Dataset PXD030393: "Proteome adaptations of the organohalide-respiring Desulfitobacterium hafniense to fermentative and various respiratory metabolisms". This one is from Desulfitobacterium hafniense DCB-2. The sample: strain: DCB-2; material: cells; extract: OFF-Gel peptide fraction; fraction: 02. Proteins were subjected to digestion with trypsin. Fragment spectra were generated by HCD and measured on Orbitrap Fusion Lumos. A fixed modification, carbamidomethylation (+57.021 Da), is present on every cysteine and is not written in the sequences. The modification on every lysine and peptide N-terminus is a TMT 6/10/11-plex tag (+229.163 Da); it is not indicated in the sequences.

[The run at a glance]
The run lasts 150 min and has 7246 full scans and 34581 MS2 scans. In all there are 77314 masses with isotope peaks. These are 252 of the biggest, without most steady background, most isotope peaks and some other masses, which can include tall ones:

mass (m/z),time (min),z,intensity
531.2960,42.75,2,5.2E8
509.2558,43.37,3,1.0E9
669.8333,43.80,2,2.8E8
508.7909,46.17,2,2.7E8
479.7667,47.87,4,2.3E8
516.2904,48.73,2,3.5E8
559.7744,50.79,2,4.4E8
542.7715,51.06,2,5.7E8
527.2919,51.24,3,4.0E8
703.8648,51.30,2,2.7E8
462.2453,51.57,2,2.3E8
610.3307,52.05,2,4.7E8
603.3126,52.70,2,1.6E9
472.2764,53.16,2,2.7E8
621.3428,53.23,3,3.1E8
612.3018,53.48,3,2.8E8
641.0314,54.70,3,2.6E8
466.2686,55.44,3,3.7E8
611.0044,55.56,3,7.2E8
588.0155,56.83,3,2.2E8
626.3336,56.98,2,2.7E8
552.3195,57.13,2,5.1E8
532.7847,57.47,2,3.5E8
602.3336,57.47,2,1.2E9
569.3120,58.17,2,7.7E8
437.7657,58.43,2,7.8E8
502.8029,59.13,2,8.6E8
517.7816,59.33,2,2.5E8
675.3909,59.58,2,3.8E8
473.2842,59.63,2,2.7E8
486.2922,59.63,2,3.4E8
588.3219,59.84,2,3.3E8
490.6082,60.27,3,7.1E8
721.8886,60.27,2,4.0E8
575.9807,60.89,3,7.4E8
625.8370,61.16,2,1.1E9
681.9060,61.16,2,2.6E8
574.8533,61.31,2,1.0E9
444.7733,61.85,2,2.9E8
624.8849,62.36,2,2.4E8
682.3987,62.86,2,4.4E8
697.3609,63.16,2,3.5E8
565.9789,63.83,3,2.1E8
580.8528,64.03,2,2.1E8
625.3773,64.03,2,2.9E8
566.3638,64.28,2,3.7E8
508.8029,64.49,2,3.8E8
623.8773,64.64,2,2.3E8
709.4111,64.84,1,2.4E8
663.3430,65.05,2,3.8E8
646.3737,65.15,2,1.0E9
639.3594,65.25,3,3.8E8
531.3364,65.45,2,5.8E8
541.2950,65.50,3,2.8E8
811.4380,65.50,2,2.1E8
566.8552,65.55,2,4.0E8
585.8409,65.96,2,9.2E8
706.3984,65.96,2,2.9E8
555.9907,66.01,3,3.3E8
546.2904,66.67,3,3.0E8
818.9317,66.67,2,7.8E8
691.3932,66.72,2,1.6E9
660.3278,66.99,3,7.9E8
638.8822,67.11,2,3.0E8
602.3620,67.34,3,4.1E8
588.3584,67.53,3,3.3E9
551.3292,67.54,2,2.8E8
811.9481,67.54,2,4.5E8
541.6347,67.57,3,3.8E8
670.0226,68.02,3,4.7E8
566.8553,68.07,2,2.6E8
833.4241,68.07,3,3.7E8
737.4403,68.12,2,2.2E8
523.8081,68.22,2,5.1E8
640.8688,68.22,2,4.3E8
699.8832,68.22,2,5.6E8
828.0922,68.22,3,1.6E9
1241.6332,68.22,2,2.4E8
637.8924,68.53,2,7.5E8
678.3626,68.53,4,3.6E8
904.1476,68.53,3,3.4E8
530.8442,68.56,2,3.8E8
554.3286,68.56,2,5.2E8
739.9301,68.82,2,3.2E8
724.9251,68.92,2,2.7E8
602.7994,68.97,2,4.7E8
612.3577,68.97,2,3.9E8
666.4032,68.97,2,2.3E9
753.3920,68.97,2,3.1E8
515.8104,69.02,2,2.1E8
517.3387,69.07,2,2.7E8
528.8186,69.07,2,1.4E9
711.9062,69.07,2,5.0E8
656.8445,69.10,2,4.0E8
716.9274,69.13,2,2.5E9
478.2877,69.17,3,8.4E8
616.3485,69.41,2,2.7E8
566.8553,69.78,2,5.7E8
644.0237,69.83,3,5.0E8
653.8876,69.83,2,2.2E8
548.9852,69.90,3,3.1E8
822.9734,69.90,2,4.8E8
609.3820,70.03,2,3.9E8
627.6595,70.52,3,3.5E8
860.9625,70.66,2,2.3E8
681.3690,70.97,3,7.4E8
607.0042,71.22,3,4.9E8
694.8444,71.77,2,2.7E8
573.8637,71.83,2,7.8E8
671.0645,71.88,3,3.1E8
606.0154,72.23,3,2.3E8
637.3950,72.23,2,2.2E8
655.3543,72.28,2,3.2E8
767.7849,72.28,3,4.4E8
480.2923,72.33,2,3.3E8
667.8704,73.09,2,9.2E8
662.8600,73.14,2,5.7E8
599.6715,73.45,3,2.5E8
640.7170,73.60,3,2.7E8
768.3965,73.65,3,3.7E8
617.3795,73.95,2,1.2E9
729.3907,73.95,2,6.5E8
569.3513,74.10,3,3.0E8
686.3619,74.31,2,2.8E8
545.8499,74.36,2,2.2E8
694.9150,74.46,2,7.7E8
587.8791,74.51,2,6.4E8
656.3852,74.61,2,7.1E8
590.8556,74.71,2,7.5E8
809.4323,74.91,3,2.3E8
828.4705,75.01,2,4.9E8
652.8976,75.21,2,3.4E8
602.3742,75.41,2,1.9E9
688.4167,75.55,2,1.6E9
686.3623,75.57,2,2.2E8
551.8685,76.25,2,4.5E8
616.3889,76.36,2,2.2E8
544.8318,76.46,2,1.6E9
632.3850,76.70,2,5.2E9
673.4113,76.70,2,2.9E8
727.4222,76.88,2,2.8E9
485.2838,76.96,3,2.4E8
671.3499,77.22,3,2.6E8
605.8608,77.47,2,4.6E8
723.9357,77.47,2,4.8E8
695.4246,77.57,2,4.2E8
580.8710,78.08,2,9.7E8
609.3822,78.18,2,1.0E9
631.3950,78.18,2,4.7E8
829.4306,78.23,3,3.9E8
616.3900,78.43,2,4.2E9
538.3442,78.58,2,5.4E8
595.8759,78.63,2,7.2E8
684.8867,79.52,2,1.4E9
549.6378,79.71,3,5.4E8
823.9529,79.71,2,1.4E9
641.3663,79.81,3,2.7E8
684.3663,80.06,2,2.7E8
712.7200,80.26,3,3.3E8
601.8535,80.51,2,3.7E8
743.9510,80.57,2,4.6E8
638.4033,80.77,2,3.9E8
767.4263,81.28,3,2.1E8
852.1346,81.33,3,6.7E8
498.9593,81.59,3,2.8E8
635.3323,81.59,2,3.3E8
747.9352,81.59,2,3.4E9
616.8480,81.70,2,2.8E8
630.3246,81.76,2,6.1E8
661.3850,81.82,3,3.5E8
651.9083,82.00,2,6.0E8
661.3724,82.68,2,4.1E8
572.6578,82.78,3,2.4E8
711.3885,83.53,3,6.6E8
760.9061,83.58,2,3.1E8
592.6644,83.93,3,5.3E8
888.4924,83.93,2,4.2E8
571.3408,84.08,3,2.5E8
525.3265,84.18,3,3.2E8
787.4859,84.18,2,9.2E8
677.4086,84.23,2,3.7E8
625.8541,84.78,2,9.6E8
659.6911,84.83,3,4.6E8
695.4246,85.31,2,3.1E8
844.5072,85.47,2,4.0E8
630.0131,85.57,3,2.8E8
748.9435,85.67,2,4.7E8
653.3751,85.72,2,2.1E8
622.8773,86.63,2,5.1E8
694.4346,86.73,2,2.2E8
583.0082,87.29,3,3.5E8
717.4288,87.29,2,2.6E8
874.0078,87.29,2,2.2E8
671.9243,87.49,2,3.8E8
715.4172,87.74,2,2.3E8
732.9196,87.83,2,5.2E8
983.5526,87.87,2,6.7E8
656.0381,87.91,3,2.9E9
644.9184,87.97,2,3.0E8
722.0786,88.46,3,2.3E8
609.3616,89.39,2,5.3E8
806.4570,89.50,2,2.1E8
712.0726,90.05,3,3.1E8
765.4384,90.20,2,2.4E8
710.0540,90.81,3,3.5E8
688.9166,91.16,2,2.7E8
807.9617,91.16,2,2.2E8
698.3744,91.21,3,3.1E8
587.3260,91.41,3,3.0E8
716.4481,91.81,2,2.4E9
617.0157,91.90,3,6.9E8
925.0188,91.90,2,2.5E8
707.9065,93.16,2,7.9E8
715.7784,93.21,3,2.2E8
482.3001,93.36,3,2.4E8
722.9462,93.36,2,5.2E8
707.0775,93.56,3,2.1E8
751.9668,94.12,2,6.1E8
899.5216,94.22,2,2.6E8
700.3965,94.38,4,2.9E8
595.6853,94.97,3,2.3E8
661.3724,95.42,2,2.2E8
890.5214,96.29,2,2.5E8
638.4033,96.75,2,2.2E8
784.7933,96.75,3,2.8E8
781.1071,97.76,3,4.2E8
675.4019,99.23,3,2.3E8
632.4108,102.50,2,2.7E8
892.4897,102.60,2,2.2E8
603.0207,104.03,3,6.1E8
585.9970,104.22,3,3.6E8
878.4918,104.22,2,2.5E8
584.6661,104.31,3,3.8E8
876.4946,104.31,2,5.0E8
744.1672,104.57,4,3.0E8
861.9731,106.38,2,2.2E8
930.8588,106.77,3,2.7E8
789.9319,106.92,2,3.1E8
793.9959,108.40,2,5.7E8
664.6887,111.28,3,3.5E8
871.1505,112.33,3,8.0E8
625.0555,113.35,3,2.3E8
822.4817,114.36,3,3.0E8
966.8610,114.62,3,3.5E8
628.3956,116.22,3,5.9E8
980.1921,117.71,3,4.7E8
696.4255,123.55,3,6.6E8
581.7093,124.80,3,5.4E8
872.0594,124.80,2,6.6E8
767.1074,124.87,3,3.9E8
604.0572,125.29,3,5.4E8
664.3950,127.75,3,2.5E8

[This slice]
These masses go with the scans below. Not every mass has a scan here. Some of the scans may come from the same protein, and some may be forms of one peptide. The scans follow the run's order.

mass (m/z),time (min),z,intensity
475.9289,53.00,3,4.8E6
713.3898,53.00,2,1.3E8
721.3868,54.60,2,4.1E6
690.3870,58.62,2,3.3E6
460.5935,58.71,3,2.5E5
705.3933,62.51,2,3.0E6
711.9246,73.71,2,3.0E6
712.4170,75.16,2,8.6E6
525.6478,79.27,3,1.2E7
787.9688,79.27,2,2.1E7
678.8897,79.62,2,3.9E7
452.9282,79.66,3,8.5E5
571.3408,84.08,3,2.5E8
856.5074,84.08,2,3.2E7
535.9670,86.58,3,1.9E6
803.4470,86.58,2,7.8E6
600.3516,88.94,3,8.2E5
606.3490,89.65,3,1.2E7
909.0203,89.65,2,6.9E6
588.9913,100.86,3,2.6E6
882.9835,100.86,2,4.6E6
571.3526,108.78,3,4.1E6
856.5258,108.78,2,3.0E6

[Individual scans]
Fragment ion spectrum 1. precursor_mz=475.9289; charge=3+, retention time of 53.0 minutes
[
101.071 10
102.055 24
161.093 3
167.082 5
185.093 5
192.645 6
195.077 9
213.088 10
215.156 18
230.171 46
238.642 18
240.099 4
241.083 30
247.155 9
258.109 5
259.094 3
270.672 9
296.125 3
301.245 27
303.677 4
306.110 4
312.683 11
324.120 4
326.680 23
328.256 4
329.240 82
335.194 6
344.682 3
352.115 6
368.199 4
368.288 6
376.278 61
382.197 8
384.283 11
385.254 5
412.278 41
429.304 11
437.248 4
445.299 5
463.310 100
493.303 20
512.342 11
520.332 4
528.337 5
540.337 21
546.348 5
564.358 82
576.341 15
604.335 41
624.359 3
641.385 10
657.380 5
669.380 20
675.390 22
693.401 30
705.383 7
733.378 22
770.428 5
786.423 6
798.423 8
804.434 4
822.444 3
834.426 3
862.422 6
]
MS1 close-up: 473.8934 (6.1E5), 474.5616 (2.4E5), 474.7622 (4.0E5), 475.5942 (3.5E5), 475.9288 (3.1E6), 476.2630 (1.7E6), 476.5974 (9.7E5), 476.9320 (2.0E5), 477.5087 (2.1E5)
Assignment: VM[Oxidation]QEETSK
Confidence: 99%
From: UspA domain protein (Dhaf_0870, B8FX47)
Labelled peaks: imm. Q = 101.07 | imm. E = 102.06 | intact tag = 230.17 | QE-H2O internal = 240.10 | EE-H2O internal = 241.08 | QE internal = 258.11 | EE internal = 259.09 | a1 = 301.25 | b1 = 329.24 | y1 = 376.28 | b2-CH4SO = 412.28 | y2-H2O = 445.30 | y2 = 463.31 | b3-CH4SO = 540.34 | y3-H2O = 546.35 | y3 = 564.36 | a3 = 576.34 | b3 = 604.34 | b4-CH4SO = 669.38 | y4-H2O = 675.39 | y4 = 693.40 | a4 = 705.38 | b4 = 733.38 | b5-CH4SO = 798.42 | y5-H2O = 804.43 | y5 = 822.44 | a5 = 834.43 | b5 = 862.42

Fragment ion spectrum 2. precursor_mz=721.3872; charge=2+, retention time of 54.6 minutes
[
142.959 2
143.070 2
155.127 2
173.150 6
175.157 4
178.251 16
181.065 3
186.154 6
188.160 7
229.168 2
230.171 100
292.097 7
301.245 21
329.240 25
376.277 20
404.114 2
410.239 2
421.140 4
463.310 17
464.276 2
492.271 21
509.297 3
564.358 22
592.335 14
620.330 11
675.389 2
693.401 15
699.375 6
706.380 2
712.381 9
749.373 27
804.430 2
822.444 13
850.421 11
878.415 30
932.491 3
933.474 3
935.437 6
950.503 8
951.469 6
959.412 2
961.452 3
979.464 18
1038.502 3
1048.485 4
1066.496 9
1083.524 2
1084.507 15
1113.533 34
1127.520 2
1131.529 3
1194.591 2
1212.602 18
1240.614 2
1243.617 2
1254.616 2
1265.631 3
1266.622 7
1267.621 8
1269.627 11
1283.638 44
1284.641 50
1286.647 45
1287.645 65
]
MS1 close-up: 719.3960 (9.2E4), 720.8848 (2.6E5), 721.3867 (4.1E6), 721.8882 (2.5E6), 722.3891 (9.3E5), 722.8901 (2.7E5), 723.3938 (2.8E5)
Compared with scan 1, this peptide measures about 15.99 Da heavier. Recurring here: scan 1's b1, y1, y2, y3, y4 and y5. Shifted by that mass: that scan's b3 to 620.33, b4 to 749.37, b5 to 878.42.
Assignment: VM[Dioxidation]QEETSK
Confidence: 90%
From: UspA domain protein (Dhaf_0870, B8FX47)
Labelled peaks: intact tag = 230.17 | M[Dioxidation]Q internal = 292.10 | a1 = 301.25 | b1 = 329.24 | y1 = 376.28 | M[Dioxidation]QE internal = 421.14 | y2 = 463.31 | a2 = 464.28 | b2 = 492.27 | y3 = 564.36 | a3 = 592.34 | b3 = 620.33 | y4-H2O = 675.39 | y4 = 693.40 | precursor-H2O²⁺ = 712.38 | b4 = 749.37 | y5-H2O = 804.43 | y5 = 822.44 | a5 = 850.42 | b5 = 878.42 | y6-H2O = 932.49 | y6-NH3 = 933.47 | y6 = 950.50 | a6 = 951.47 | b6-H2O = 961.45 | b6 = 979.46 | a7 = 1038.50 | b7-H2O = 1048.49 | b7 = 1066.50 | y7 = 1113.53

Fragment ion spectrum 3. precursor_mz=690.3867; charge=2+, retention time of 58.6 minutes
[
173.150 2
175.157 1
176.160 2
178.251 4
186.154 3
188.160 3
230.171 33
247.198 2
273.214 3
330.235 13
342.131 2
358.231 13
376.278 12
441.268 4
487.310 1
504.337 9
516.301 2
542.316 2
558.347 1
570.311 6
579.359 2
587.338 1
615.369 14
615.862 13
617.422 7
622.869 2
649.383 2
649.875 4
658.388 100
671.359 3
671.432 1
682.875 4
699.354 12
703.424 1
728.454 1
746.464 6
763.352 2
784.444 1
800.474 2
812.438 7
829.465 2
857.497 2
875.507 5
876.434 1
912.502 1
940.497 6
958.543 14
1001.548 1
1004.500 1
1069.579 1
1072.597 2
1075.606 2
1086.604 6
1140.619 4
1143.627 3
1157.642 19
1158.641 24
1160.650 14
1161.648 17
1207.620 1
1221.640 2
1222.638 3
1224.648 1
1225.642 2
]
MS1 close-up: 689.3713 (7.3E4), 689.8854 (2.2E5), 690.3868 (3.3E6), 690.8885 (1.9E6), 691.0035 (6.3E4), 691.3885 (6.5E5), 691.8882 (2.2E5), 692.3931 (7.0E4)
Assignment: QM[Oxidation]EELQK
Confidence: 99%
From: Transcriptional regulator, MerR family (Dhaf_3923, B8FSF0)
Labelled peaks: intact tag = 230.17 | a1 = 330.24 | b1 = 358.23 | y1 = 376.28 | b2-CH4SO = 441.27 | y2-NH3 = 487.31 | y2 = 504.34 | b3-CH4SO = 570.31 | y3 = 617.42 | precursor-CH4SO²⁺ = 658.39 | b4-CH4SO = 699.35 | y4-H2O = 728.45 | y4 = 746.46 | b4 = 763.35 | b5-CH4SO = 812.44 | y5-H2O = 857.50 | y5 = 875.51 | b5 = 876.43 | b6-CH4SO = 940.50 | y6-CH4SO = 958.54 | b6 = 1004.50

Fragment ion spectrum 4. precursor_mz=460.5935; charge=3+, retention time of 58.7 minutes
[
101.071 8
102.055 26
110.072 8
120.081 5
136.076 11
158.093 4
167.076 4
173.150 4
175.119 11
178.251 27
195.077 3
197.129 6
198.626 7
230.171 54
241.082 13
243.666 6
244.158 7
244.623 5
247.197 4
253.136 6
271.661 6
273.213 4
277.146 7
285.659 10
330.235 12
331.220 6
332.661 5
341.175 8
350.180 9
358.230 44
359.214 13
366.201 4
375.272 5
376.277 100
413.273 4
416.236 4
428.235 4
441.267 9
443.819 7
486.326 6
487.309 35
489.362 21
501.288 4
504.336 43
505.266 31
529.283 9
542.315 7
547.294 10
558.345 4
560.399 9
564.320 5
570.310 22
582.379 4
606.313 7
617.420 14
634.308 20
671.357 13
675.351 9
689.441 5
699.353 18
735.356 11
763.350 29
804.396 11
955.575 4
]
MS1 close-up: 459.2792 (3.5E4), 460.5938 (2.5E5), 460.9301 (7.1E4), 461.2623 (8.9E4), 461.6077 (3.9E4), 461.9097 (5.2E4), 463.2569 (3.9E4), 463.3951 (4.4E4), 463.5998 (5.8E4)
The same neutral mass as scan 3, in a different charge state and at about the same time. Shared peaks include that scan's b1, b4, y1, y2 and y3.
Assignment: QM[Oxidation]EELQK
Confidence: 99%
From: Transcriptional regulator, MerR family (Dhaf_3923, B8FSF0)
Labelled peaks: imm. Q = 101.07 | imm. E = 102.06 | intact tag = 230.17 | y2-NH3²⁺ = 244.16 | a1 = 330.24 | b1 = 358.23 | y1 = 376.28 | b2-CH4SO = 441.27 | y2-H2O = 486.33 | y2-NH3 = 487.31 | y2 = 504.34 | b2 = 505.27 | b3-CH4SO = 570.31 | a3 = 606.31 | y3 = 617.42 | b3 = 634.31 | b4-CH4SO = 699.35 | a4 = 735.36 | b4 = 763.35

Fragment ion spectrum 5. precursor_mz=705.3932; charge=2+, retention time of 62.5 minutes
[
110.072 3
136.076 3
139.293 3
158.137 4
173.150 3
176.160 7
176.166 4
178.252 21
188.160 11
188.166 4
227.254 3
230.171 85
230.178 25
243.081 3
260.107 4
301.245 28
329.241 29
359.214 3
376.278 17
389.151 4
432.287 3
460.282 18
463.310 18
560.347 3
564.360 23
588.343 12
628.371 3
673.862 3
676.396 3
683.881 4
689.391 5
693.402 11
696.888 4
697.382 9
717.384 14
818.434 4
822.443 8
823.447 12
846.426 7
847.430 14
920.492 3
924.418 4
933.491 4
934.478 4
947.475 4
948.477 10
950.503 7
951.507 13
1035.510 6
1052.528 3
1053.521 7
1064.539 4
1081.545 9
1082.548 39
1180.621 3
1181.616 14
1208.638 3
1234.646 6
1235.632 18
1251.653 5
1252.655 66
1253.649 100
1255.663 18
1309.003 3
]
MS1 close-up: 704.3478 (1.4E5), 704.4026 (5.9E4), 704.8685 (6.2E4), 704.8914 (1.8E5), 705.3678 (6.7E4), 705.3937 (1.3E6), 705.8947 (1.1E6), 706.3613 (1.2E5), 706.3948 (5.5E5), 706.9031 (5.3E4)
Compared with scan 1, this peptide measures about 15.99 Da lighter. Shared peaks include that scan's b1, y1, y2, y3, y4 and y5. Shifted by that mass: that scan's b3 to 588.34, b4 to 717.38, b5 to 846.43.
Assignment: VMQEETSK
Confidence: 99%
From: UspA domain protein (Dhaf_0870, B8FX47)
Labelled peaks: intact tag = 230.17 | a1 = 301.25 | b1 = 329.24 | y1 = 376.28 | MQE internal = 389.15 | a2 = 432.29 | b2 = 460.28 | y2 = 463.31 | a3 = 560.35 | y3 = 564.36 | b3 = 588.34 | a4 = 689.39 | y4 = 693.40 | b4 = 717.38 | a5 = 818.43 | y5 = 822.44 | b5 = 846.43 | b6 = 947.48 | y6 = 950.50 | y7 = 1081.55

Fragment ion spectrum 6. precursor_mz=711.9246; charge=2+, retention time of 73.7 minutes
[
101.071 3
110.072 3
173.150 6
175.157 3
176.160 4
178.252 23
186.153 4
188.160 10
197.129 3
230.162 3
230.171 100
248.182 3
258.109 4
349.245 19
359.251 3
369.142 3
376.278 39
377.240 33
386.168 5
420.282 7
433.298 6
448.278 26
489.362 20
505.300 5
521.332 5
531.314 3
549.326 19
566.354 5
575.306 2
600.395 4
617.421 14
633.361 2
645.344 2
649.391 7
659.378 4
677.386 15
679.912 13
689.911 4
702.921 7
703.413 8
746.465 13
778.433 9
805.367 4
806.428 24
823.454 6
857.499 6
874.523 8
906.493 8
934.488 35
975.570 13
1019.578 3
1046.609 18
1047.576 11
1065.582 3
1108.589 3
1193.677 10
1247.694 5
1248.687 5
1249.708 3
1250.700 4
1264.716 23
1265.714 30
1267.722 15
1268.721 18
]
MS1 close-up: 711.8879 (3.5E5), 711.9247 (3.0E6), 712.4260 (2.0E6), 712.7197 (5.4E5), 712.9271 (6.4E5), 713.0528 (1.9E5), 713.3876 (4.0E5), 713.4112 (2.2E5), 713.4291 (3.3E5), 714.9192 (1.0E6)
Assignment: FATQEQIK
Confidence: 99%
From: UspA domain protein (Dhaf_0870, B8FX47)
Labelled peaks: imm. Q = 101.07 | intact tag = 230.17 | QE internal = 258.11 | a1 = 349.25 | y1-NH3 = 359.25 | y1 = 376.28 | b1 = 377.24 | QEQ internal = 386.17 | a2 = 420.28 | b2 = 448.28 | y2 = 489.36 | a3 = 521.33 | b3-H2O = 531.31 | b3 = 549.33 | y3-NH3 = 600.40 | y3 = 617.42 | a4 = 649.39 | b4-H2O = 659.38 | b4 = 677.39 | precursor-H2O²⁺ = 702.92 | precursor-NH3²⁺ = 703.41 | y4 = 746.47 | a5 = 778.43 | b5 = 806.43 | y5-NH3 = 857.50 | y5 = 874.52 | a6 = 906.49 | b6 = 934.49 | y6 = 975.57 | a7 = 1019.58 | y7 = 1046.61 | b7 = 1047.58

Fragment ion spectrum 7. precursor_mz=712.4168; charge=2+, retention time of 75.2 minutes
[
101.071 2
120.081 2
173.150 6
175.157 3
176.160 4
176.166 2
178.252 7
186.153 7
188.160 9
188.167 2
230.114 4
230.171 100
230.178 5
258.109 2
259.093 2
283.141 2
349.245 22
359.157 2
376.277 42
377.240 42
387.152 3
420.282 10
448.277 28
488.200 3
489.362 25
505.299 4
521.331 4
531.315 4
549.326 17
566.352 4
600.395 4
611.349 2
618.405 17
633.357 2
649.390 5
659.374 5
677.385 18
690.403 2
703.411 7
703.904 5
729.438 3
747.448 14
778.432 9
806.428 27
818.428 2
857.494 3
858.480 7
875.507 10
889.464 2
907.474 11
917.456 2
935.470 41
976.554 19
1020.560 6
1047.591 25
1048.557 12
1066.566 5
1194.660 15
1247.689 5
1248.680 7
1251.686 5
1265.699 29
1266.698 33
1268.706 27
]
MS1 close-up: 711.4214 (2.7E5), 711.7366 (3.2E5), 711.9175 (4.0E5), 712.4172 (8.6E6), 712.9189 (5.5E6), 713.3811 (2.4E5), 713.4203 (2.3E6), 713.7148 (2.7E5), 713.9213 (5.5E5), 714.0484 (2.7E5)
Relative to scan 6, this peptide measures about 0.98 Da heavier. The peaks in common include that scan's b1, b2, b3, b4, b5, y1 and y2. Moved by the same mass: that scan's b6 to 935.47, b7 to 1048.56, y3 to 618.41, y4 to 747.45, y5 to 875.51.
Assignment: FATQEQ[Deamidated]IK
Confidence: 99%
From: UspA domain protein (Dhaf_0870, B8FX47)
Labelled peaks: imm. Q = 101.07 | imm. F = 120.08 | TQ internal = 230.11 | intact tag = 230.17 | QE internal = 258.11 | EQ[Deamidated] internal = 259.09 | a1 = 349.25 | TQE internal = 359.16 | y1 = 376.28 | b1 = 377.24 | QEQ[Deamidated] internal = 387.15 | a2 = 420.28 | b2 = 448.28 | TQEQ[Deamidated] internal = 488.20 | y2 = 489.36 | a3 = 521.33 | b3-H2O = 531.32 | b3 = 549.33 | y3-H2O = 600.40 | y3 = 618.41 | a4 = 649.39 | b4-H2O = 659.37 | b4 = 677.39 | precursor-H2O²⁺ = 703.41 | precursor-NH3²⁺ = 703.90 | y4-H2O = 729.44 | y4 = 747.45 | a5 = 778.43 | b5 = 806.43 | y5-H2O = 857.49 | y5-NH3 = 858.48 | y5 = 875.51 | a6 = 907.47 | b6-H2O = 917.46 | b6 = 935.47 | y6 = 976.55 | a7 = 1020.56 | y7 = 1047.59 | b7 = 1048.56

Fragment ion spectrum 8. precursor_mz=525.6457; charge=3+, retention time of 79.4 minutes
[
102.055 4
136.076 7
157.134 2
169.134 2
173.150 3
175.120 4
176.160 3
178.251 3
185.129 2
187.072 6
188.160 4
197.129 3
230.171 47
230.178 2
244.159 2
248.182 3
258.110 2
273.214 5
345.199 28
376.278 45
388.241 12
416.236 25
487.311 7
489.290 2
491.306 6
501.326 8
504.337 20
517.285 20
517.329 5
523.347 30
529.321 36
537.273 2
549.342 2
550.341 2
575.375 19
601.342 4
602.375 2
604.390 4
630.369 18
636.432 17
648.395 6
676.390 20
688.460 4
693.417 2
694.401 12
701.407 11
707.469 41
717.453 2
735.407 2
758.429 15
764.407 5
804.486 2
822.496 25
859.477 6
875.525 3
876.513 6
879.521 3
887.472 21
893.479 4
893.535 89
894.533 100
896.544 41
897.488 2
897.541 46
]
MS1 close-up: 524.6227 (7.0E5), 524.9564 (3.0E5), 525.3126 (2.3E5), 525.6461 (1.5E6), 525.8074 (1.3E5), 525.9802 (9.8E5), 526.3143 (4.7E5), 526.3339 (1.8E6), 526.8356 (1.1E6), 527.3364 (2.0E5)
Assignment: SAEIAGELAQK
Confidence: 99%
From: Transcriptional regulator, TetR family (Dhaf_3295, B8G2G3)
Labelled peaks: imm. E = 102.06 | intact tag = 230.17 | y2-NH3²⁺ = 244.16 | AGE internal = 258.11 | y1 = 376.28 | b2 = 388.24 | y2-NH3 = 487.31 | a3 = 489.29 | y2 = 504.34 | b3 = 517.29 | y3 = 575.38 | a4 = 602.38 | b4 = 630.37 | y4 = 688.46 | b5 = 701.41 | b6 = 758.43 | a7 = 859.48 | b7 = 887.47

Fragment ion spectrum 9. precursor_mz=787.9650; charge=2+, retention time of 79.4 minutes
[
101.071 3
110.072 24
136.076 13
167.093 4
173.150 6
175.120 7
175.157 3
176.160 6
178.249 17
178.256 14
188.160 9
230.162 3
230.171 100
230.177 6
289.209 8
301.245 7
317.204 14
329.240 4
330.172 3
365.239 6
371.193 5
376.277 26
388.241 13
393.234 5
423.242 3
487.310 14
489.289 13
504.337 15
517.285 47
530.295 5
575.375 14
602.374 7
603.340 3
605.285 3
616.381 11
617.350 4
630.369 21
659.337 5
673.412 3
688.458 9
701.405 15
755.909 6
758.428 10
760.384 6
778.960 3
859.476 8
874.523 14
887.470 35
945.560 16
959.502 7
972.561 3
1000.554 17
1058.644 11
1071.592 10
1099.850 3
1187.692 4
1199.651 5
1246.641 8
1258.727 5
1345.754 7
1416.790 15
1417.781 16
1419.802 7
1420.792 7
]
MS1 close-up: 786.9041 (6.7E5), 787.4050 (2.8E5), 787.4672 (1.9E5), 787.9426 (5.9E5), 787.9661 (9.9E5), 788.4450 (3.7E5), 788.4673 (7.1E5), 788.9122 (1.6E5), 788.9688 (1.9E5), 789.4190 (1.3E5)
The same neutral mass as scan 8, in a different charge state and at about the same time. Shared peaks include that scan's b4, b5, b6, b7, y1, y2, y3 and y4.
Assignment: SAEIAGELAQK
Confidence: 99%
From: Transcriptional regulator, TetR family (Dhaf_3295, B8G2G3)
Labelled peaks: imm. Q = 101.07 | intact tag = 230.17 | a1 = 289.21 | b1 = 317.20 | EIAG internal = 371.19 | y1 = 376.28 | b2 = 388.24 | y2-NH3 = 487.31 | a3 = 489.29 | y2 = 504.34 | b3 = 517.29 | y3 = 575.38 | a4 = 602.37 | b4 = 630.37 | a5 = 673.41 | y4 = 688.46 | b5 = 701.41 | b6 = 758.43 | precursor-H2O²⁺ = 778.96 | a7 = 859.48 | y6 = 874.52 | b7 = 887.47 | y7 = 945.56 | a8 = 972.56 | b8 = 1000.55 | y8 = 1058.64 | b9 = 1071.59 | y9 = 1187.69 | b10 = 1199.65 | y10 = 1258.73

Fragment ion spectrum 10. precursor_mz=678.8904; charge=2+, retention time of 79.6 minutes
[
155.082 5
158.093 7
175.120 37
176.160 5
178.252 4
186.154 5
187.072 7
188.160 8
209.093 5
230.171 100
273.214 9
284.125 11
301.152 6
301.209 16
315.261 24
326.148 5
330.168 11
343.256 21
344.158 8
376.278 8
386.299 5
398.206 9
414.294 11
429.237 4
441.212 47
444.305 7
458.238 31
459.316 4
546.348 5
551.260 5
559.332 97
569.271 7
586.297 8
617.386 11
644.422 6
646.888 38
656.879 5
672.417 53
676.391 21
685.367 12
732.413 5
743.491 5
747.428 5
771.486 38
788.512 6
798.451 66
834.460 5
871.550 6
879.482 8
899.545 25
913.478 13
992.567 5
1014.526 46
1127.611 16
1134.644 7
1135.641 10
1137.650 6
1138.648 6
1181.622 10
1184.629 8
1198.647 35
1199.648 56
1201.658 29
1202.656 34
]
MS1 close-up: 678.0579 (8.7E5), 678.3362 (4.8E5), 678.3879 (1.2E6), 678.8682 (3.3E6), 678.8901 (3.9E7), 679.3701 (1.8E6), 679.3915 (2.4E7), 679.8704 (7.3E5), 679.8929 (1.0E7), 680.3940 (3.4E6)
Assignment: ITDIVQPGER
Confidence: 99%
From: CheC, inhibitor of MCP methylation / FliN fusion protein (Dhaf_4142, B8FTQ8)
Labelled peaks: PG internal = 155.08 | y1-NH3 = 158.09 | y1 = 175.12 | GE internal = 187.07 | intact tag = 230.17 | PGE internal = 284.13 | a1 = 315.26 | TDI internal = 330.17 | b1 = 343.26 | y3-NH3 = 344.16 | TDIV internal = 429.24 | y4-NH3 = 441.21 | b2 = 444.31 | y4 = 458.24 | b3 = 559.33 | y5-NH3 = 569.27 | y5 = 586.30 | a4 = 644.42 | b4 = 672.42 | y6 = 685.37 | a5 = 743.49 | b5 = 771.49 | y7 = 798.45 | a6 = 871.55 | b6 = 899.55 | y8 = 913.48 | y9 = 1014.53

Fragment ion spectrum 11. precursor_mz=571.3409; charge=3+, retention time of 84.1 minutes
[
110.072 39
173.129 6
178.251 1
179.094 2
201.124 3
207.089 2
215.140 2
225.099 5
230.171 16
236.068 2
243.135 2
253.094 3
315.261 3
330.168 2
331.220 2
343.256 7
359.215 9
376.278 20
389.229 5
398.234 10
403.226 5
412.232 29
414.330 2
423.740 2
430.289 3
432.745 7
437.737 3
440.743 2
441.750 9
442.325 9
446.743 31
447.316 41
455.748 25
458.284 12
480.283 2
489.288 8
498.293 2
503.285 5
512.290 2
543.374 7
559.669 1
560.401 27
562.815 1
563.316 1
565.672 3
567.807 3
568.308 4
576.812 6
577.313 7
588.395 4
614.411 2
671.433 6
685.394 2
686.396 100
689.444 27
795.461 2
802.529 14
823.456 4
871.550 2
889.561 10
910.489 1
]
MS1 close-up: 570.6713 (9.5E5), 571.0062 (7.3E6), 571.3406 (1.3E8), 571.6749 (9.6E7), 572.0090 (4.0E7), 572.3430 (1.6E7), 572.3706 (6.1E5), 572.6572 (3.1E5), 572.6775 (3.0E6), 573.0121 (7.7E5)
Assignment: EVLDHSLEIAK
Confidence: 99%
From: UspA domain protein (Dhaf_0870, B8FX47)
Labelled peaks: imm. H = 110.07 | SL-CO internal = 173.13 | SL internal = 201.12 | HS-H2O internal = 207.09 | LE-CO internal = 215.14 | HS internal = 225.10 | intact tag = 230.17 | LE internal = 243.14 | DH internal = 253.09 | SLE internal = 330.17 | a1 = 331.22 | b1 = 359.22 | y1 = 376.28 | b5-H2O²⁺ = 403.23 | b5²⁺ = 412.23 | a2 = 430.29 | b6-H2O²⁺ = 446.74 | y2 = 447.32 | b6²⁺ = 455.75 | b2 = 458.28 | b7-H2O²⁺ = 503.29 | b7²⁺ = 512.29 | a3 = 543.37 | y3 = 560.40 | y8-NH3²⁺ = 562.82 | y8-NH3²⁺ isotope = 563.32 | b8-H2O²⁺ = 567.81 | b8-H2O²⁺ isotope = 568.31 | b8²⁺ = 576.81 | b8²⁺ isotope = 577.31 | y4-H2O = 671.43 | b4 = 686.40 | y4 = 689.44 | a5 = 795.46 | y5 = 802.53 | b5 = 823.46 | y6-H2O = 871.55 | y6 = 889.56 | b6 = 910.49

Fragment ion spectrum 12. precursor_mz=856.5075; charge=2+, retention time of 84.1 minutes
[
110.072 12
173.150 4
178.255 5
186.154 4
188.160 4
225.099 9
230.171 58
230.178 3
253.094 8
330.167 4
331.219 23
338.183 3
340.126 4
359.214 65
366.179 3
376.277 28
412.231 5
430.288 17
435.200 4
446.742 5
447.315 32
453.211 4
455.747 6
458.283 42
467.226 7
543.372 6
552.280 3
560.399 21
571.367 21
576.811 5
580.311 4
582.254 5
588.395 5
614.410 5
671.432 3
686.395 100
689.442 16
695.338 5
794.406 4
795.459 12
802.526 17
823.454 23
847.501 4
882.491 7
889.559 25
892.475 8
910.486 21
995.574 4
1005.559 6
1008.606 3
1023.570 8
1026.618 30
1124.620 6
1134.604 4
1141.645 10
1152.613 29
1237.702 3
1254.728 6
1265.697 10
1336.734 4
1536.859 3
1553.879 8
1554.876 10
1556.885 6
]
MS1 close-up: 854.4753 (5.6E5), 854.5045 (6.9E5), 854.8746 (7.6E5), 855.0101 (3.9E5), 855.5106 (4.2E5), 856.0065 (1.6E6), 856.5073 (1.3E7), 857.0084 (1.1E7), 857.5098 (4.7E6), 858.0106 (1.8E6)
The same neutral mass as scan 11, in a different charge state and at about the same time. Shared peaks include scan 11's b6²⁺, b8²⁺, y1, y2, y3, y4, y5 and y6.
Assignment: EVLDHSLEIAK
Confidence: 99%
From: UspA domain protein (Dhaf_0870, B8FX47)
Labelled peaks: imm. H = 110.07 | HS internal = 225.10 | intact tag = 230.17 | DH internal = 253.09 | SLE internal = 330.17 | a1 = 331.22 | HSL internal = 338.18 | DHS internal = 340.13 | b1 = 359.21 | LDH internal = 366.18 | y1 = 376.28 | b5²⁺ = 412.23 | a2 = 430.29 | b6-H2O²⁺ = 446.74 | y2 = 447.32 | LDHS internal = 453.21 | b6²⁺ = 455.75 | b2 = 458.28 | HSLE internal = 467.23 | a3 = 543.37 | y3 = 560.40 | b3 = 571.37 | b8²⁺ = 576.81 | y4-H2O = 671.43 | b4 = 686.40 | y4 = 689.44 | a5 = 795.46 | y5 = 802.53 | b5 = 823.45 | precursor-H2O²⁺ = 847.50 | a6 = 882.49 | y6 = 889.56 | b6-H2O = 892.48 | b6 = 910.49 | a7 = 995.57 | b7-H2O = 1005.56 | y7-H2O = 1008.61 | b7 = 1023.57 | y7 = 1026.62 | y8-NH3 = 1124.62 | b8-H2O = 1134.60 | y8 = 1141.65 | b8 = 1152.61 | y9-NH3 = 1237.70 | y9 = 1254.73 | b9 = 1265.70 | b10 = 1336.73

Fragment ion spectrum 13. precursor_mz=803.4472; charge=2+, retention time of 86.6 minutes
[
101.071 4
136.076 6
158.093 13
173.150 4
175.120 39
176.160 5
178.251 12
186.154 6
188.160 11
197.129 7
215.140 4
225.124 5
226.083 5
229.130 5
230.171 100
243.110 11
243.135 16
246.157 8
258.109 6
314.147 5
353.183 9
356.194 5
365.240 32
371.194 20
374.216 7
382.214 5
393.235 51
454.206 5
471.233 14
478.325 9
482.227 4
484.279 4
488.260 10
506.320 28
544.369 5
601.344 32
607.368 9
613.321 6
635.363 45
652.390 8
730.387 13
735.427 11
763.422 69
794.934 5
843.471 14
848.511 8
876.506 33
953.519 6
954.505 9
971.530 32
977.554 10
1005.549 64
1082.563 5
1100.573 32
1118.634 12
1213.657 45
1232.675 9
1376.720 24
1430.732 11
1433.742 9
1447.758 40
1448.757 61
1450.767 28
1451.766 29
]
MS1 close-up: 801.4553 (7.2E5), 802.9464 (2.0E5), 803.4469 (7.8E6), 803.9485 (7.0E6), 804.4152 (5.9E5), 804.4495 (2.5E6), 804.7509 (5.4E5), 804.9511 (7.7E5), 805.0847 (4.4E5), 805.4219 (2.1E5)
Assignment: YLEQLEINQAR
Confidence: 99%
From: cysteine-S-conjugate beta-lyase (Dhaf_4223, B8FUG0)
Labelled peaks: imm. Q = 101.07 | imm. Y = 136.08 | y1-NH3 = 158.09 | y1 = 175.12 | LE-CO internal = 215.14 | LE-H2O internal = 225.12 | y2-NH3 = 229.13 | intact tag = 230.17 | NQ internal = 243.11 | LE internal = 243.14 | y2 = 246.16 | EQ internal = 258.11 | NQA internal = 314.15 | LEQ-H2O internal = 353.18 | INQ internal = 356.19 | a1 = 365.24 | LEQ internal = 371.19 | y3 = 374.22 | b1 = 393.24 | y4-NH3 = 471.23 | a2 = 478.33 | LEQL internal = 484.28 | y4 = 488.26 | b2 = 506.32 | y5 = 601.34 | a3 = 607.37 | b3 = 635.36 | y6 = 730.39 | a4 = 735.43 | b4 = 763.42 | precursor-NH3²⁺ = 794.93 | y7 = 843.47 | a5 = 848.51 | b5 = 876.51 | y8-H2O = 953.52 | y8-NH3 = 954.51 | y8 = 971.53 | a6 = 977.55 | b6 = 1005.55 | y9-H2O = 1082.56 | y9 = 1100.57 | b7 = 1118.63 | y10 = 1213.66 | b8 = 1232.68

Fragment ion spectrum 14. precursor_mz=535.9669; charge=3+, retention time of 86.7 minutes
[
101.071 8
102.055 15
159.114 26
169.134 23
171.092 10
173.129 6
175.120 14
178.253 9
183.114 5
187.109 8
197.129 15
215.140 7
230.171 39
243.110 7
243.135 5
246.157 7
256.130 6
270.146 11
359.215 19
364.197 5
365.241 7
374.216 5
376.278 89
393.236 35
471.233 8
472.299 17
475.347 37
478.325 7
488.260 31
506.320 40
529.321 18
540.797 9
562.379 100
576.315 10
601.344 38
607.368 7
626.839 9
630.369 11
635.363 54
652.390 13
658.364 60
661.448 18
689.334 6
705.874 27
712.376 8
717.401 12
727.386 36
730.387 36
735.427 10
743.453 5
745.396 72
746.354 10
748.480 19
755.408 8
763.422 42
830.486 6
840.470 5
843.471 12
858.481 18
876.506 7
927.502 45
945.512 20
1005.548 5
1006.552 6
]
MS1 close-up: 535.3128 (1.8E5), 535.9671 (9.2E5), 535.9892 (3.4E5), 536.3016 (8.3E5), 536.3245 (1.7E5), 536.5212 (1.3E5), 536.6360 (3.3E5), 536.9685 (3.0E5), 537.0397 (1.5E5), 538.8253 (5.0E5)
Same neutral mass as scan 13, in a different charge state and at about the same time. Shared peaks include scan 13's b6, y1, y2, y3, y4, y5, y6 and y7.
Assignment: YLEQLEINQAR
Confidence: 99%
From: cysteine-S-conjugate beta-lyase (Dhaf_4223, B8FUG0)
Labelled peaks: imm. Q = 101.07 | imm. E = 102.06 | y1 = 175.12 | intact tag = 230.17 | y2 = 246.16 | a1 = 365.24 | y3 = 374.22 | b1 = 393.24 | y4-NH3 = 471.23 | a2 = 478.33 | y4 = 488.26 | b2 = 506.32 | y5 = 601.34 | a3 = 607.37 | b3 = 635.36 | y6-H2O = 712.38 | y6 = 730.39 | a4 = 735.43 | b4 = 763.42 | y7 = 843.47 | b5 = 876.51 | b6 = 1005.55 | b6 isotope = 1006.55
Probable co-eluting peptide: EIGESLSVSVK/3 at m/z 535.99, with y1 = 376.28 | b2 = 472.30 | y2 = 475.35 | b3 = 529.32 | y3 = 562.38 | b4 = 658.36 | y4 = 661.45 | b5 = 745.40 | y5 = 748.48 | b6 = 858.48 | b7 = 945.51

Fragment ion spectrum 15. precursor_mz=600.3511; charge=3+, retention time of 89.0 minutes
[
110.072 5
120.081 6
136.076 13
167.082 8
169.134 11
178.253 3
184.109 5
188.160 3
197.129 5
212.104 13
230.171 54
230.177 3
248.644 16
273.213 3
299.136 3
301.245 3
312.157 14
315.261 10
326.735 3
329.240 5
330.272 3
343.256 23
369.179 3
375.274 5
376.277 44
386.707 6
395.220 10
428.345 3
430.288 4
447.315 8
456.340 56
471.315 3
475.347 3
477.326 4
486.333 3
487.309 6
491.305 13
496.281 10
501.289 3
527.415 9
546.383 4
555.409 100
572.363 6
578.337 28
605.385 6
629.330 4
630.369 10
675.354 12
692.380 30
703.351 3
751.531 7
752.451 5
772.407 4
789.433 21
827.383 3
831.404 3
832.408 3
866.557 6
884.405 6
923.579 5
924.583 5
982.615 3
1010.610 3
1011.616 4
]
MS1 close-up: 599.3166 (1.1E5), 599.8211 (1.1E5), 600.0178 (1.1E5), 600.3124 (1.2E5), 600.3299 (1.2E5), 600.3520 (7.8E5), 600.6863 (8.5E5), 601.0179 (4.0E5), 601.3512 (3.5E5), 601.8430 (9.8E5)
Assignment: ILVPVDGSPNSDK
Confidence: 99%
From: UspA domain protein (Dhaf_0870, B8FX47)
Labelled peaks: VP-CO internal = 169.13 | PN-CO internal = 184.11 | VP internal = 197.13 | PN internal = 212.10 | intact tag = 230.17 | SPN internal = 299.14 | PVD internal = 312.16 | a1 = 315.26 | b1 = 343.26 | PVDG internal = 369.18 | y1 = 376.28 | y5-NH3²⁺ = 386.71 | y5²⁺ = 395.22 | a2 = 428.35 | b2 = 456.34 | y2 = 491.31 | a3 = 527.42 | b3 = 555.41 | y3 = 578.34 | y4-NH3 = 675.35 | y4 = 692.38 | b5 = 751.53 | y5-NH3 = 772.41 | y5 = 789.43 | b6 = 866.56 | b7 = 923.58 | b7 isotope = 924.58 | a8 = 982.62 | b8 = 1010.61

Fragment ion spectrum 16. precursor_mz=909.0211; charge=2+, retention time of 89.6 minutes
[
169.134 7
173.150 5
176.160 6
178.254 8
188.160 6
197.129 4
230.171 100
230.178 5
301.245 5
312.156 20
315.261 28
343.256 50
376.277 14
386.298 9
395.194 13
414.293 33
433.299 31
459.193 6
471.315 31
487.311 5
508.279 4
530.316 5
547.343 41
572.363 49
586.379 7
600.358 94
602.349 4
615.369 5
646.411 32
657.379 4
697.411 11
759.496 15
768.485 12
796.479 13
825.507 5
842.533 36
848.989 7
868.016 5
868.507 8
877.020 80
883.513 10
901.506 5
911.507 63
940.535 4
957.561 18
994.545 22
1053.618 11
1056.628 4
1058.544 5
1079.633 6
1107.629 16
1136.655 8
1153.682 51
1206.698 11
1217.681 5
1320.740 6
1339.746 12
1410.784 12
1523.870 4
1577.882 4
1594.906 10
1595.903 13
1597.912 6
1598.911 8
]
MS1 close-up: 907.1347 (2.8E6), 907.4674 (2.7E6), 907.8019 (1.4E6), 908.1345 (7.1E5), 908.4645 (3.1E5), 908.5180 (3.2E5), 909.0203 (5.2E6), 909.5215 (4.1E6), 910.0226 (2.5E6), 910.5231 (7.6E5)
Assignment: LAGEPVDM[Oxidation]IVNGK
Confidence: 99%
From: CheC, inhibitor of MCP methylation / FliN fusion protein (Dhaf_4142, B8FTQ8)
Labelled peaks: PV-CO internal = 169.13 | PV internal = 197.13 | intact tag = 230.17 | PVD internal = 312.16 | a1 = 315.26 | b1 = 343.26 | y1 = 376.28 | a2 = 386.30 | b2 = 414.29 | y2 = 433.30 | PVDM[Oxidation] internal = 459.19 | b3 = 471.32 | y3-NH3 = 530.32 | y3 = 547.34 | a4 = 572.36 | b4 = 600.36 | y4 = 646.41 | b5 = 697.41 | y5 = 759.50 | a6 = 768.49 | b6 = 796.48 | y6-CH4SO = 842.53 | precursor-CH4SO²⁺ = 877.02 | a7 = 883.51 | b7 = 911.51 | y7-CH4SO = 957.56 | b8-CH4SO = 994.55 | y8-CH4SO = 1056.63 | b8 = 1058.54 | b9-CH4SO = 1107.63 | y9-CH4SO = 1153.68 | b10-CH4SO = 1206.70 | y9 = 1217.68 | b11-CH4SO = 1320.74 | y11-CH4SO = 1339.75 | y12-CH4SO = 1410.78

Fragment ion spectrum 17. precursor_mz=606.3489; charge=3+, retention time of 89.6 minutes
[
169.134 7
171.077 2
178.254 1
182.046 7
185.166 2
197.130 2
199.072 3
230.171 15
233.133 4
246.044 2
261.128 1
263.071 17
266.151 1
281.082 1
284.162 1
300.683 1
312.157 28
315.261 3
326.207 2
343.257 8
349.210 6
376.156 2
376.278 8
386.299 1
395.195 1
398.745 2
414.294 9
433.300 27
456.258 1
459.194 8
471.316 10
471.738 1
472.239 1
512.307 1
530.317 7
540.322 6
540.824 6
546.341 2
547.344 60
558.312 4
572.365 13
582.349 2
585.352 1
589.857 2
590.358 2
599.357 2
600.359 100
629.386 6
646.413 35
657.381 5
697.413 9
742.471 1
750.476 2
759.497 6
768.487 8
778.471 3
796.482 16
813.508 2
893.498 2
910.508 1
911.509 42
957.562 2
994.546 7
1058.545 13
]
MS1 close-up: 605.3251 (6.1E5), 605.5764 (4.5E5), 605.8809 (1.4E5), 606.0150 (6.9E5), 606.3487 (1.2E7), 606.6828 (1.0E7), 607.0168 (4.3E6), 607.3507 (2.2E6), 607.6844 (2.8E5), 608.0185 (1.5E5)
Same neutral mass as scan 16, in a different charge state and at about the same time. Shared peaks include that scan's b6, b7, b8, y1, y2, y3, y4 and y5.
Assignment: LAGEPVDM[Oxidation]IVNGK
Confidence: 99%
From: CheC, inhibitor of MCP methylation / FliN fusion protein (Dhaf_4142, B8FTQ8)
Labelled peaks: PV-CO internal = 169.13 | PV internal = 197.13 | intact tag = 230.17 | M[Oxidation]I-CO internal = 233.13 | M[Oxidation]I internal = 261.13 | DM[Oxidation] internal = 263.07 | PVD internal = 312.16 | a1 = 315.26 | b1 = 343.26 | DM[Oxidation]I internal = 376.16 | y1 = 376.28 | a2 = 386.30 | b2 = 414.29 | y2 = 433.30 | PVDM[Oxidation] internal = 459.19 | b3 = 471.32 | y3-NH3 = 530.32 | y3 = 547.34 | a4 = 572.37 | b4-H2O = 582.35 | b4 = 600.36 | y4-NH3 = 629.39 | y4 = 646.41 | b5 = 697.41 | y5-NH3 = 742.47 | y5 = 759.50 | a6 = 768.49 | b6-H2O = 778.47 | b6 = 796.48 | b7-H2O = 893.50 | b7 = 911.51 | y7-CH4SO = 957.56 | b8-CH4SO = 994.55 | b8 = 1058.55

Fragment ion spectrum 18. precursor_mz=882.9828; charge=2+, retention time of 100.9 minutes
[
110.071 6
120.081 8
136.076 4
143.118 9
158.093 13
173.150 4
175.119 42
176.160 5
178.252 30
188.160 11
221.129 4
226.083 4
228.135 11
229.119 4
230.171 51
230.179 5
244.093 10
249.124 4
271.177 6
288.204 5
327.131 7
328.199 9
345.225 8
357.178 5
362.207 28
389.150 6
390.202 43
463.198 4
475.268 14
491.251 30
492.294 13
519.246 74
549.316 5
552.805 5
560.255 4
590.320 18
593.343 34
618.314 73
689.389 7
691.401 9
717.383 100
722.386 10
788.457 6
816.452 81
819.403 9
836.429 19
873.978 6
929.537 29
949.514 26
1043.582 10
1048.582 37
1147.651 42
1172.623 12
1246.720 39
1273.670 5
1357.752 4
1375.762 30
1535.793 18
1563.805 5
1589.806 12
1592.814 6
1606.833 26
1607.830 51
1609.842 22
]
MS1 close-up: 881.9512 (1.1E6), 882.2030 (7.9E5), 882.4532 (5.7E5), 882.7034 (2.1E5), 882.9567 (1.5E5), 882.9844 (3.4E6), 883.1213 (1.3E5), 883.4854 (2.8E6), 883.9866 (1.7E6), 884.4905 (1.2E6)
Assignment: CEVVVINETFGIR
Confidence: 99%
From: CheC, inhibitor of MCP methylation / FliN fusion protein (Dhaf_4142, B8FTQ8)
Labelled peaks: imm. F = 120.08 | y1-NH3 = 158.09 | y1 = 175.12 | TF-CO internal = 221.13 | NE-H2O internal = 226.08 | IN internal = 228.14 | EV internal = 229.12 | intact tag = 230.17 | NE internal = 244.09 | TF internal = 249.12 | y2-NH3 = 271.18 | y2 = 288.20 | y3-NH3 = 328.20 | y3 = 345.23 | INE internal = 357.18 | a1 = 362.21 | b1 = 390.20 | a2 = 491.25 | y4 = 492.29 | b2 = 519.25 | a3 = 590.32 | y5 = 593.34 | b3 = 618.31 | a4 = 689.39 | b4 = 717.38 | y6 = 722.39 | a5 = 788.46 | b5 = 816.45 | y7-NH3 = 819.40 | y7 = 836.43 | precursor-H2O²⁺ = 873.98 | b6 = 929.54 | y8 = 949.51 | b7 = 1043.58 | y9 = 1048.58 | y10 = 1147.65 | b8 = 1172.62 | y11 = 1246.72 | b9 = 1273.67 | y12-H2O = 1357.75 | y12 = 1375.76

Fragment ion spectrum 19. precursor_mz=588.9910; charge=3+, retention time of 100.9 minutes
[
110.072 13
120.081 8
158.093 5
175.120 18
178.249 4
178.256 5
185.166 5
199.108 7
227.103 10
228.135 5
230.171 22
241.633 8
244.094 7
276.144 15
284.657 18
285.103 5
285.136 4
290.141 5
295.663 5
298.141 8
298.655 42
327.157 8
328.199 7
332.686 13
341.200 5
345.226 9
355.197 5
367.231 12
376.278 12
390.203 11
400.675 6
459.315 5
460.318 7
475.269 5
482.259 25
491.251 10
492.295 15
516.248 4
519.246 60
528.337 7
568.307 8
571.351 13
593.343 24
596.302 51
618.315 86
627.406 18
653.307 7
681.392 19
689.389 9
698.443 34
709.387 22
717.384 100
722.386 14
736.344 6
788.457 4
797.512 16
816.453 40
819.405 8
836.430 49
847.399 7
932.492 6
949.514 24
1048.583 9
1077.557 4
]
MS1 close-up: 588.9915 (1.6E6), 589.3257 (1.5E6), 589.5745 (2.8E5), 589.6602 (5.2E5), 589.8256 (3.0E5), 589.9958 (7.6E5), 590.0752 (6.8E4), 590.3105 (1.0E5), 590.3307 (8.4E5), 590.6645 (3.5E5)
Same neutral mass as scan 18, at another charge and at about the same time. Shared peaks include scan 18's y1, y3, y4, y5, y6, y7, y8 and y9.
Assignment: CEVVVINETFGIR
Confidence: 99%
From: CheC, inhibitor of MCP methylation / FliN fusion protein (Dhaf_4142, B8FTQ8)
Labelled peaks: imm. F = 120.08 | y1-NH3 = 158.09 | y1 = 175.12 | IN internal = 228.14 | intact tag = 230.17 | NE internal = 244.09 | y3-NH3 = 328.20 | y3 = 345.23 | b1 = 390.20 | y4-NH3 = 475.27 | a2 = 491.25 | y4 = 492.30 | b2 = 519.25 | y5 = 593.34 | b3 = 618.32 | a4 = 689.39 | b4 = 717.38 | y6 = 722.39 | a5 = 788.46 | b5 = 816.45 | y7-NH3 = 819.41 | y7 = 836.43 | y8-NH3 = 932.49 | y8 = 949.51 | y9 = 1048.58

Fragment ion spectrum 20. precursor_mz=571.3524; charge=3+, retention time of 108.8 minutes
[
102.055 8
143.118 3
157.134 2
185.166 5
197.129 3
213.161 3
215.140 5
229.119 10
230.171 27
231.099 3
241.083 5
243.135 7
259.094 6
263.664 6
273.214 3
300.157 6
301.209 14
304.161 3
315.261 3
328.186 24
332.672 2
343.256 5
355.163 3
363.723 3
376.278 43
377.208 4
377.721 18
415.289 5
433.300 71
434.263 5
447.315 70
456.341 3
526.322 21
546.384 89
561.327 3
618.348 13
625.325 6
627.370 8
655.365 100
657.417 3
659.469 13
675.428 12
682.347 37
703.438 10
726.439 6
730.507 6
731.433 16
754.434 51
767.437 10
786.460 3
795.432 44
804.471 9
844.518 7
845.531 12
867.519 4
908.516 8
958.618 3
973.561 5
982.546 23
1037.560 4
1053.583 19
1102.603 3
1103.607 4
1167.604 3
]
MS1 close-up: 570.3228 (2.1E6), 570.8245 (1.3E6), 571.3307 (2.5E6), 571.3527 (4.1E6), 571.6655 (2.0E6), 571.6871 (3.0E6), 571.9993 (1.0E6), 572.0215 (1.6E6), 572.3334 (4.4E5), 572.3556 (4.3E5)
Assignment: APQEVIDAIVAK
Confidence: 99%
From: cysteine-S-conjugate beta-lyase (Dhaf_4223, B8FUG0)
Labelled peaks: imm. E = 102.06 | VI-CO internal = 185.17 | VI internal = 213.16 | EV internal = 229.12 | intact tag = 230.17 | a1 = 273.21 | IDA internal = 300.16 | b1 = 301.21 | VID internal = 328.19 | PQE internal = 355.16 | y1 = 376.28 | y2 = 447.32 | b3 = 526.32 | y3 = 546.38 | a4 = 627.37 | b4 = 655.37 | y4 = 659.47 | a5 = 726.44 | y5 = 730.51 | b5 = 754.43 | y6 = 845.53 | b6 = 867.52 | y7 = 958.62 | b7 = 982.55 | b8 = 1053.58
Probable co-eluting peptide: M[Oxidation]FTGIIEELGK/3 at m/z 571.33, with y2 = 433.30 | b3 = 625.33 | y4 = 675.43 | b4 = 682.35 | b5 = 795.43 | y5 = 804.47 | b6 = 908.52 | b7 = 1037.56

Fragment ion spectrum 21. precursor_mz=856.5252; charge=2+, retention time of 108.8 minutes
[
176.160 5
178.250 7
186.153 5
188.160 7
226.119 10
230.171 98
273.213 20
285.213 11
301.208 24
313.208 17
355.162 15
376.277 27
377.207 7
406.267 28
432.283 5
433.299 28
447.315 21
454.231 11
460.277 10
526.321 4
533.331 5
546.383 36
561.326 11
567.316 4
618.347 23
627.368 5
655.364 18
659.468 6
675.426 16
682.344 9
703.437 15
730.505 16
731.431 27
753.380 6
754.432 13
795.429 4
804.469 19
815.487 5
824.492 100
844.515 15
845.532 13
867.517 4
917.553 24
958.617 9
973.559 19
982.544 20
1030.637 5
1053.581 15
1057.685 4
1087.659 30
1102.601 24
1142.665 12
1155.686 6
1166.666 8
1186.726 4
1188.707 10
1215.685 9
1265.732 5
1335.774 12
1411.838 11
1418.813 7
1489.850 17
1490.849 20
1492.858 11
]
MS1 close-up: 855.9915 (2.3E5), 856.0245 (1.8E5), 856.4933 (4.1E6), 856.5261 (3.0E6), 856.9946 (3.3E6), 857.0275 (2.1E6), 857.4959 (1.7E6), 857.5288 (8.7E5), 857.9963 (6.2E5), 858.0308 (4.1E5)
The same neutral mass as scan 20, in a different charge state and at about the same time. Shared peaks include that scan's b8, y1, y2, y3, y4, y5, y6 and y7.
Assignment: APQEVIDAIVAK
Confidence: 99%
From: cysteine-S-conjugate beta-lyase (Dhaf_4223, B8FUG0)
Labelled peaks: intact tag = 230.17 | a1 = 273.21 | b1 = 301.21 | PQE internal = 355.16 | y1 = 376.28 | y2 = 447.32 | PQEV internal = 454.23 | b3 = 526.32 | y3 = 546.38 | PQEVI internal = 567.32 | a4 = 627.37 | b4 = 655.36 | y4 = 659.47 | y5 = 730.51 | b5 = 754.43 | y6 = 845.53 | b6 = 867.52 | y7 = 958.62 | b7 = 982.54 | b8 = 1053.58 | y8 = 1057.69 | b9 = 1166.67 | y9 = 1186.73 | b10 = 1265.73 | y11 = 1411.84
Probable co-eluting peptide: M[Oxidation]FTGIIEELGK/2 at m/z 856.49, with y2 = 433.30 | y4 = 675.43 | b4 = 682.34 | b5 = 795.43 | y5 = 804.47 | y6 = 917.55 | y7 = 1030.64 | y8 = 1087.66 | y9 = 1188.71 | y10 = 1335.77

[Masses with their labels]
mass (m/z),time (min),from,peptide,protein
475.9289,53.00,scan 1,VM[Oxidation]QEETSK,UspA domain protein (B8FX47)
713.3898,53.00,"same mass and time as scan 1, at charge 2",VM[Oxidation]QEETSK,UspA domain protein (B8FX47)
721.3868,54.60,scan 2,VM[Dioxidation]QEETSK,UspA domain protein (B8FX47)
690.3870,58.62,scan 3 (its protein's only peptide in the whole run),QM[Oxidation]EELQK,"Transcriptional regulator, MerR family (B8FSF0) (rests on one peptide)"
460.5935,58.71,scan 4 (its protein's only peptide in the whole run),QM[Oxidation]EELQK,"Transcriptional regulator, MerR family (B8FSF0) (rests on one peptide)"
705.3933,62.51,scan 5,VMQEETSK,UspA domain protein (B8FX47)
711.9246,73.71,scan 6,FATQEQIK,UspA domain protein (B8FX47)
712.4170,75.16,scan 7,FATQEQ[Deamidated]IK,UspA domain protein (B8FX47)
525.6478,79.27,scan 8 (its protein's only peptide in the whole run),SAEIAGELAQK,"Transcriptional regulator, TetR family (B8G2G3) (rests on one peptide)"
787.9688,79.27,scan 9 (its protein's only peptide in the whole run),SAEIAGELAQK,"Transcriptional regulator, TetR family (B8G2G3) (rests on one peptide)"
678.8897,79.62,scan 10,ITDIVQPGER,"CheC, inhibitor of MCP methylation / FliN fusion protein (B8FTQ8)"
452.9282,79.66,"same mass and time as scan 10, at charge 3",ITDIVQPGER,"CheC, inhibitor of MCP methylation / FliN fusion protein (B8FTQ8)"
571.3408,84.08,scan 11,EVLDHSLEIAK,UspA domain protein (B8FX47)
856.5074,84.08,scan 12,EVLDHSLEIAK,UspA domain protein (B8FX47)
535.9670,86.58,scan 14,YLEQLEINQAR,cysteine-S-conjugate beta-lyase (B8FUG0)
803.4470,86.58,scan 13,YLEQLEINQAR,cysteine-S-conjugate beta-lyase (B8FUG0)
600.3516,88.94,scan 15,ILVPVDGSPNSDK,UspA domain protein (B8FX47)
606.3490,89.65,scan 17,LAGEPVDM[Oxidation]IVNGK,"CheC, inhibitor of MCP methylation / FliN fusion protein (B8FTQ8)"
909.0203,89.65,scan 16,LAGEPVDM[Oxidation]IVNGK,"CheC, inhibitor of MCP methylation / FliN fusion protein (B8FTQ8)"
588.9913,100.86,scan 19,CEVVVINETFGIR,"CheC, inhibitor of MCP methylation / FliN fusion protein (B8FTQ8)"
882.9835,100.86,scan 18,CEVVVINETFGIR,"CheC, inhibitor of MCP methylation / FliN fusion protein (B8FTQ8)"
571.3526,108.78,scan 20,APQEVIDAIVAK,cysteine-S-conjugate beta-lyase (B8FUG0)
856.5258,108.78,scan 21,APQEVIDAIVAK,cysteine-S-conjugate beta-lyase (B8FUG0)

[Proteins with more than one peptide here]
- Scans 1, 2, 5, 6, 7, 11, 12 and 15: 4 peptides of UspA domain protein (Dhaf_0870, B8FX47). These scans cover residues 4-16 and 49-75 of its 140 residues.
- Scans 10, 16, 17, 18 and 19: 3 peptides of CheC, inhibitor of MCP methylation / FliN fusion protein (Dhaf_4142, B8FTQ8). These scans cover residues 370-382 and 387-409 of its 417 residues.
- Scans 13, 14, 20 and 21: 2 peptides of cysteine-S-conjugate beta-lyase (Dhaf_4223, B8FUG0). These scans cover residues 46-57 and 265-275 of its 397 residues.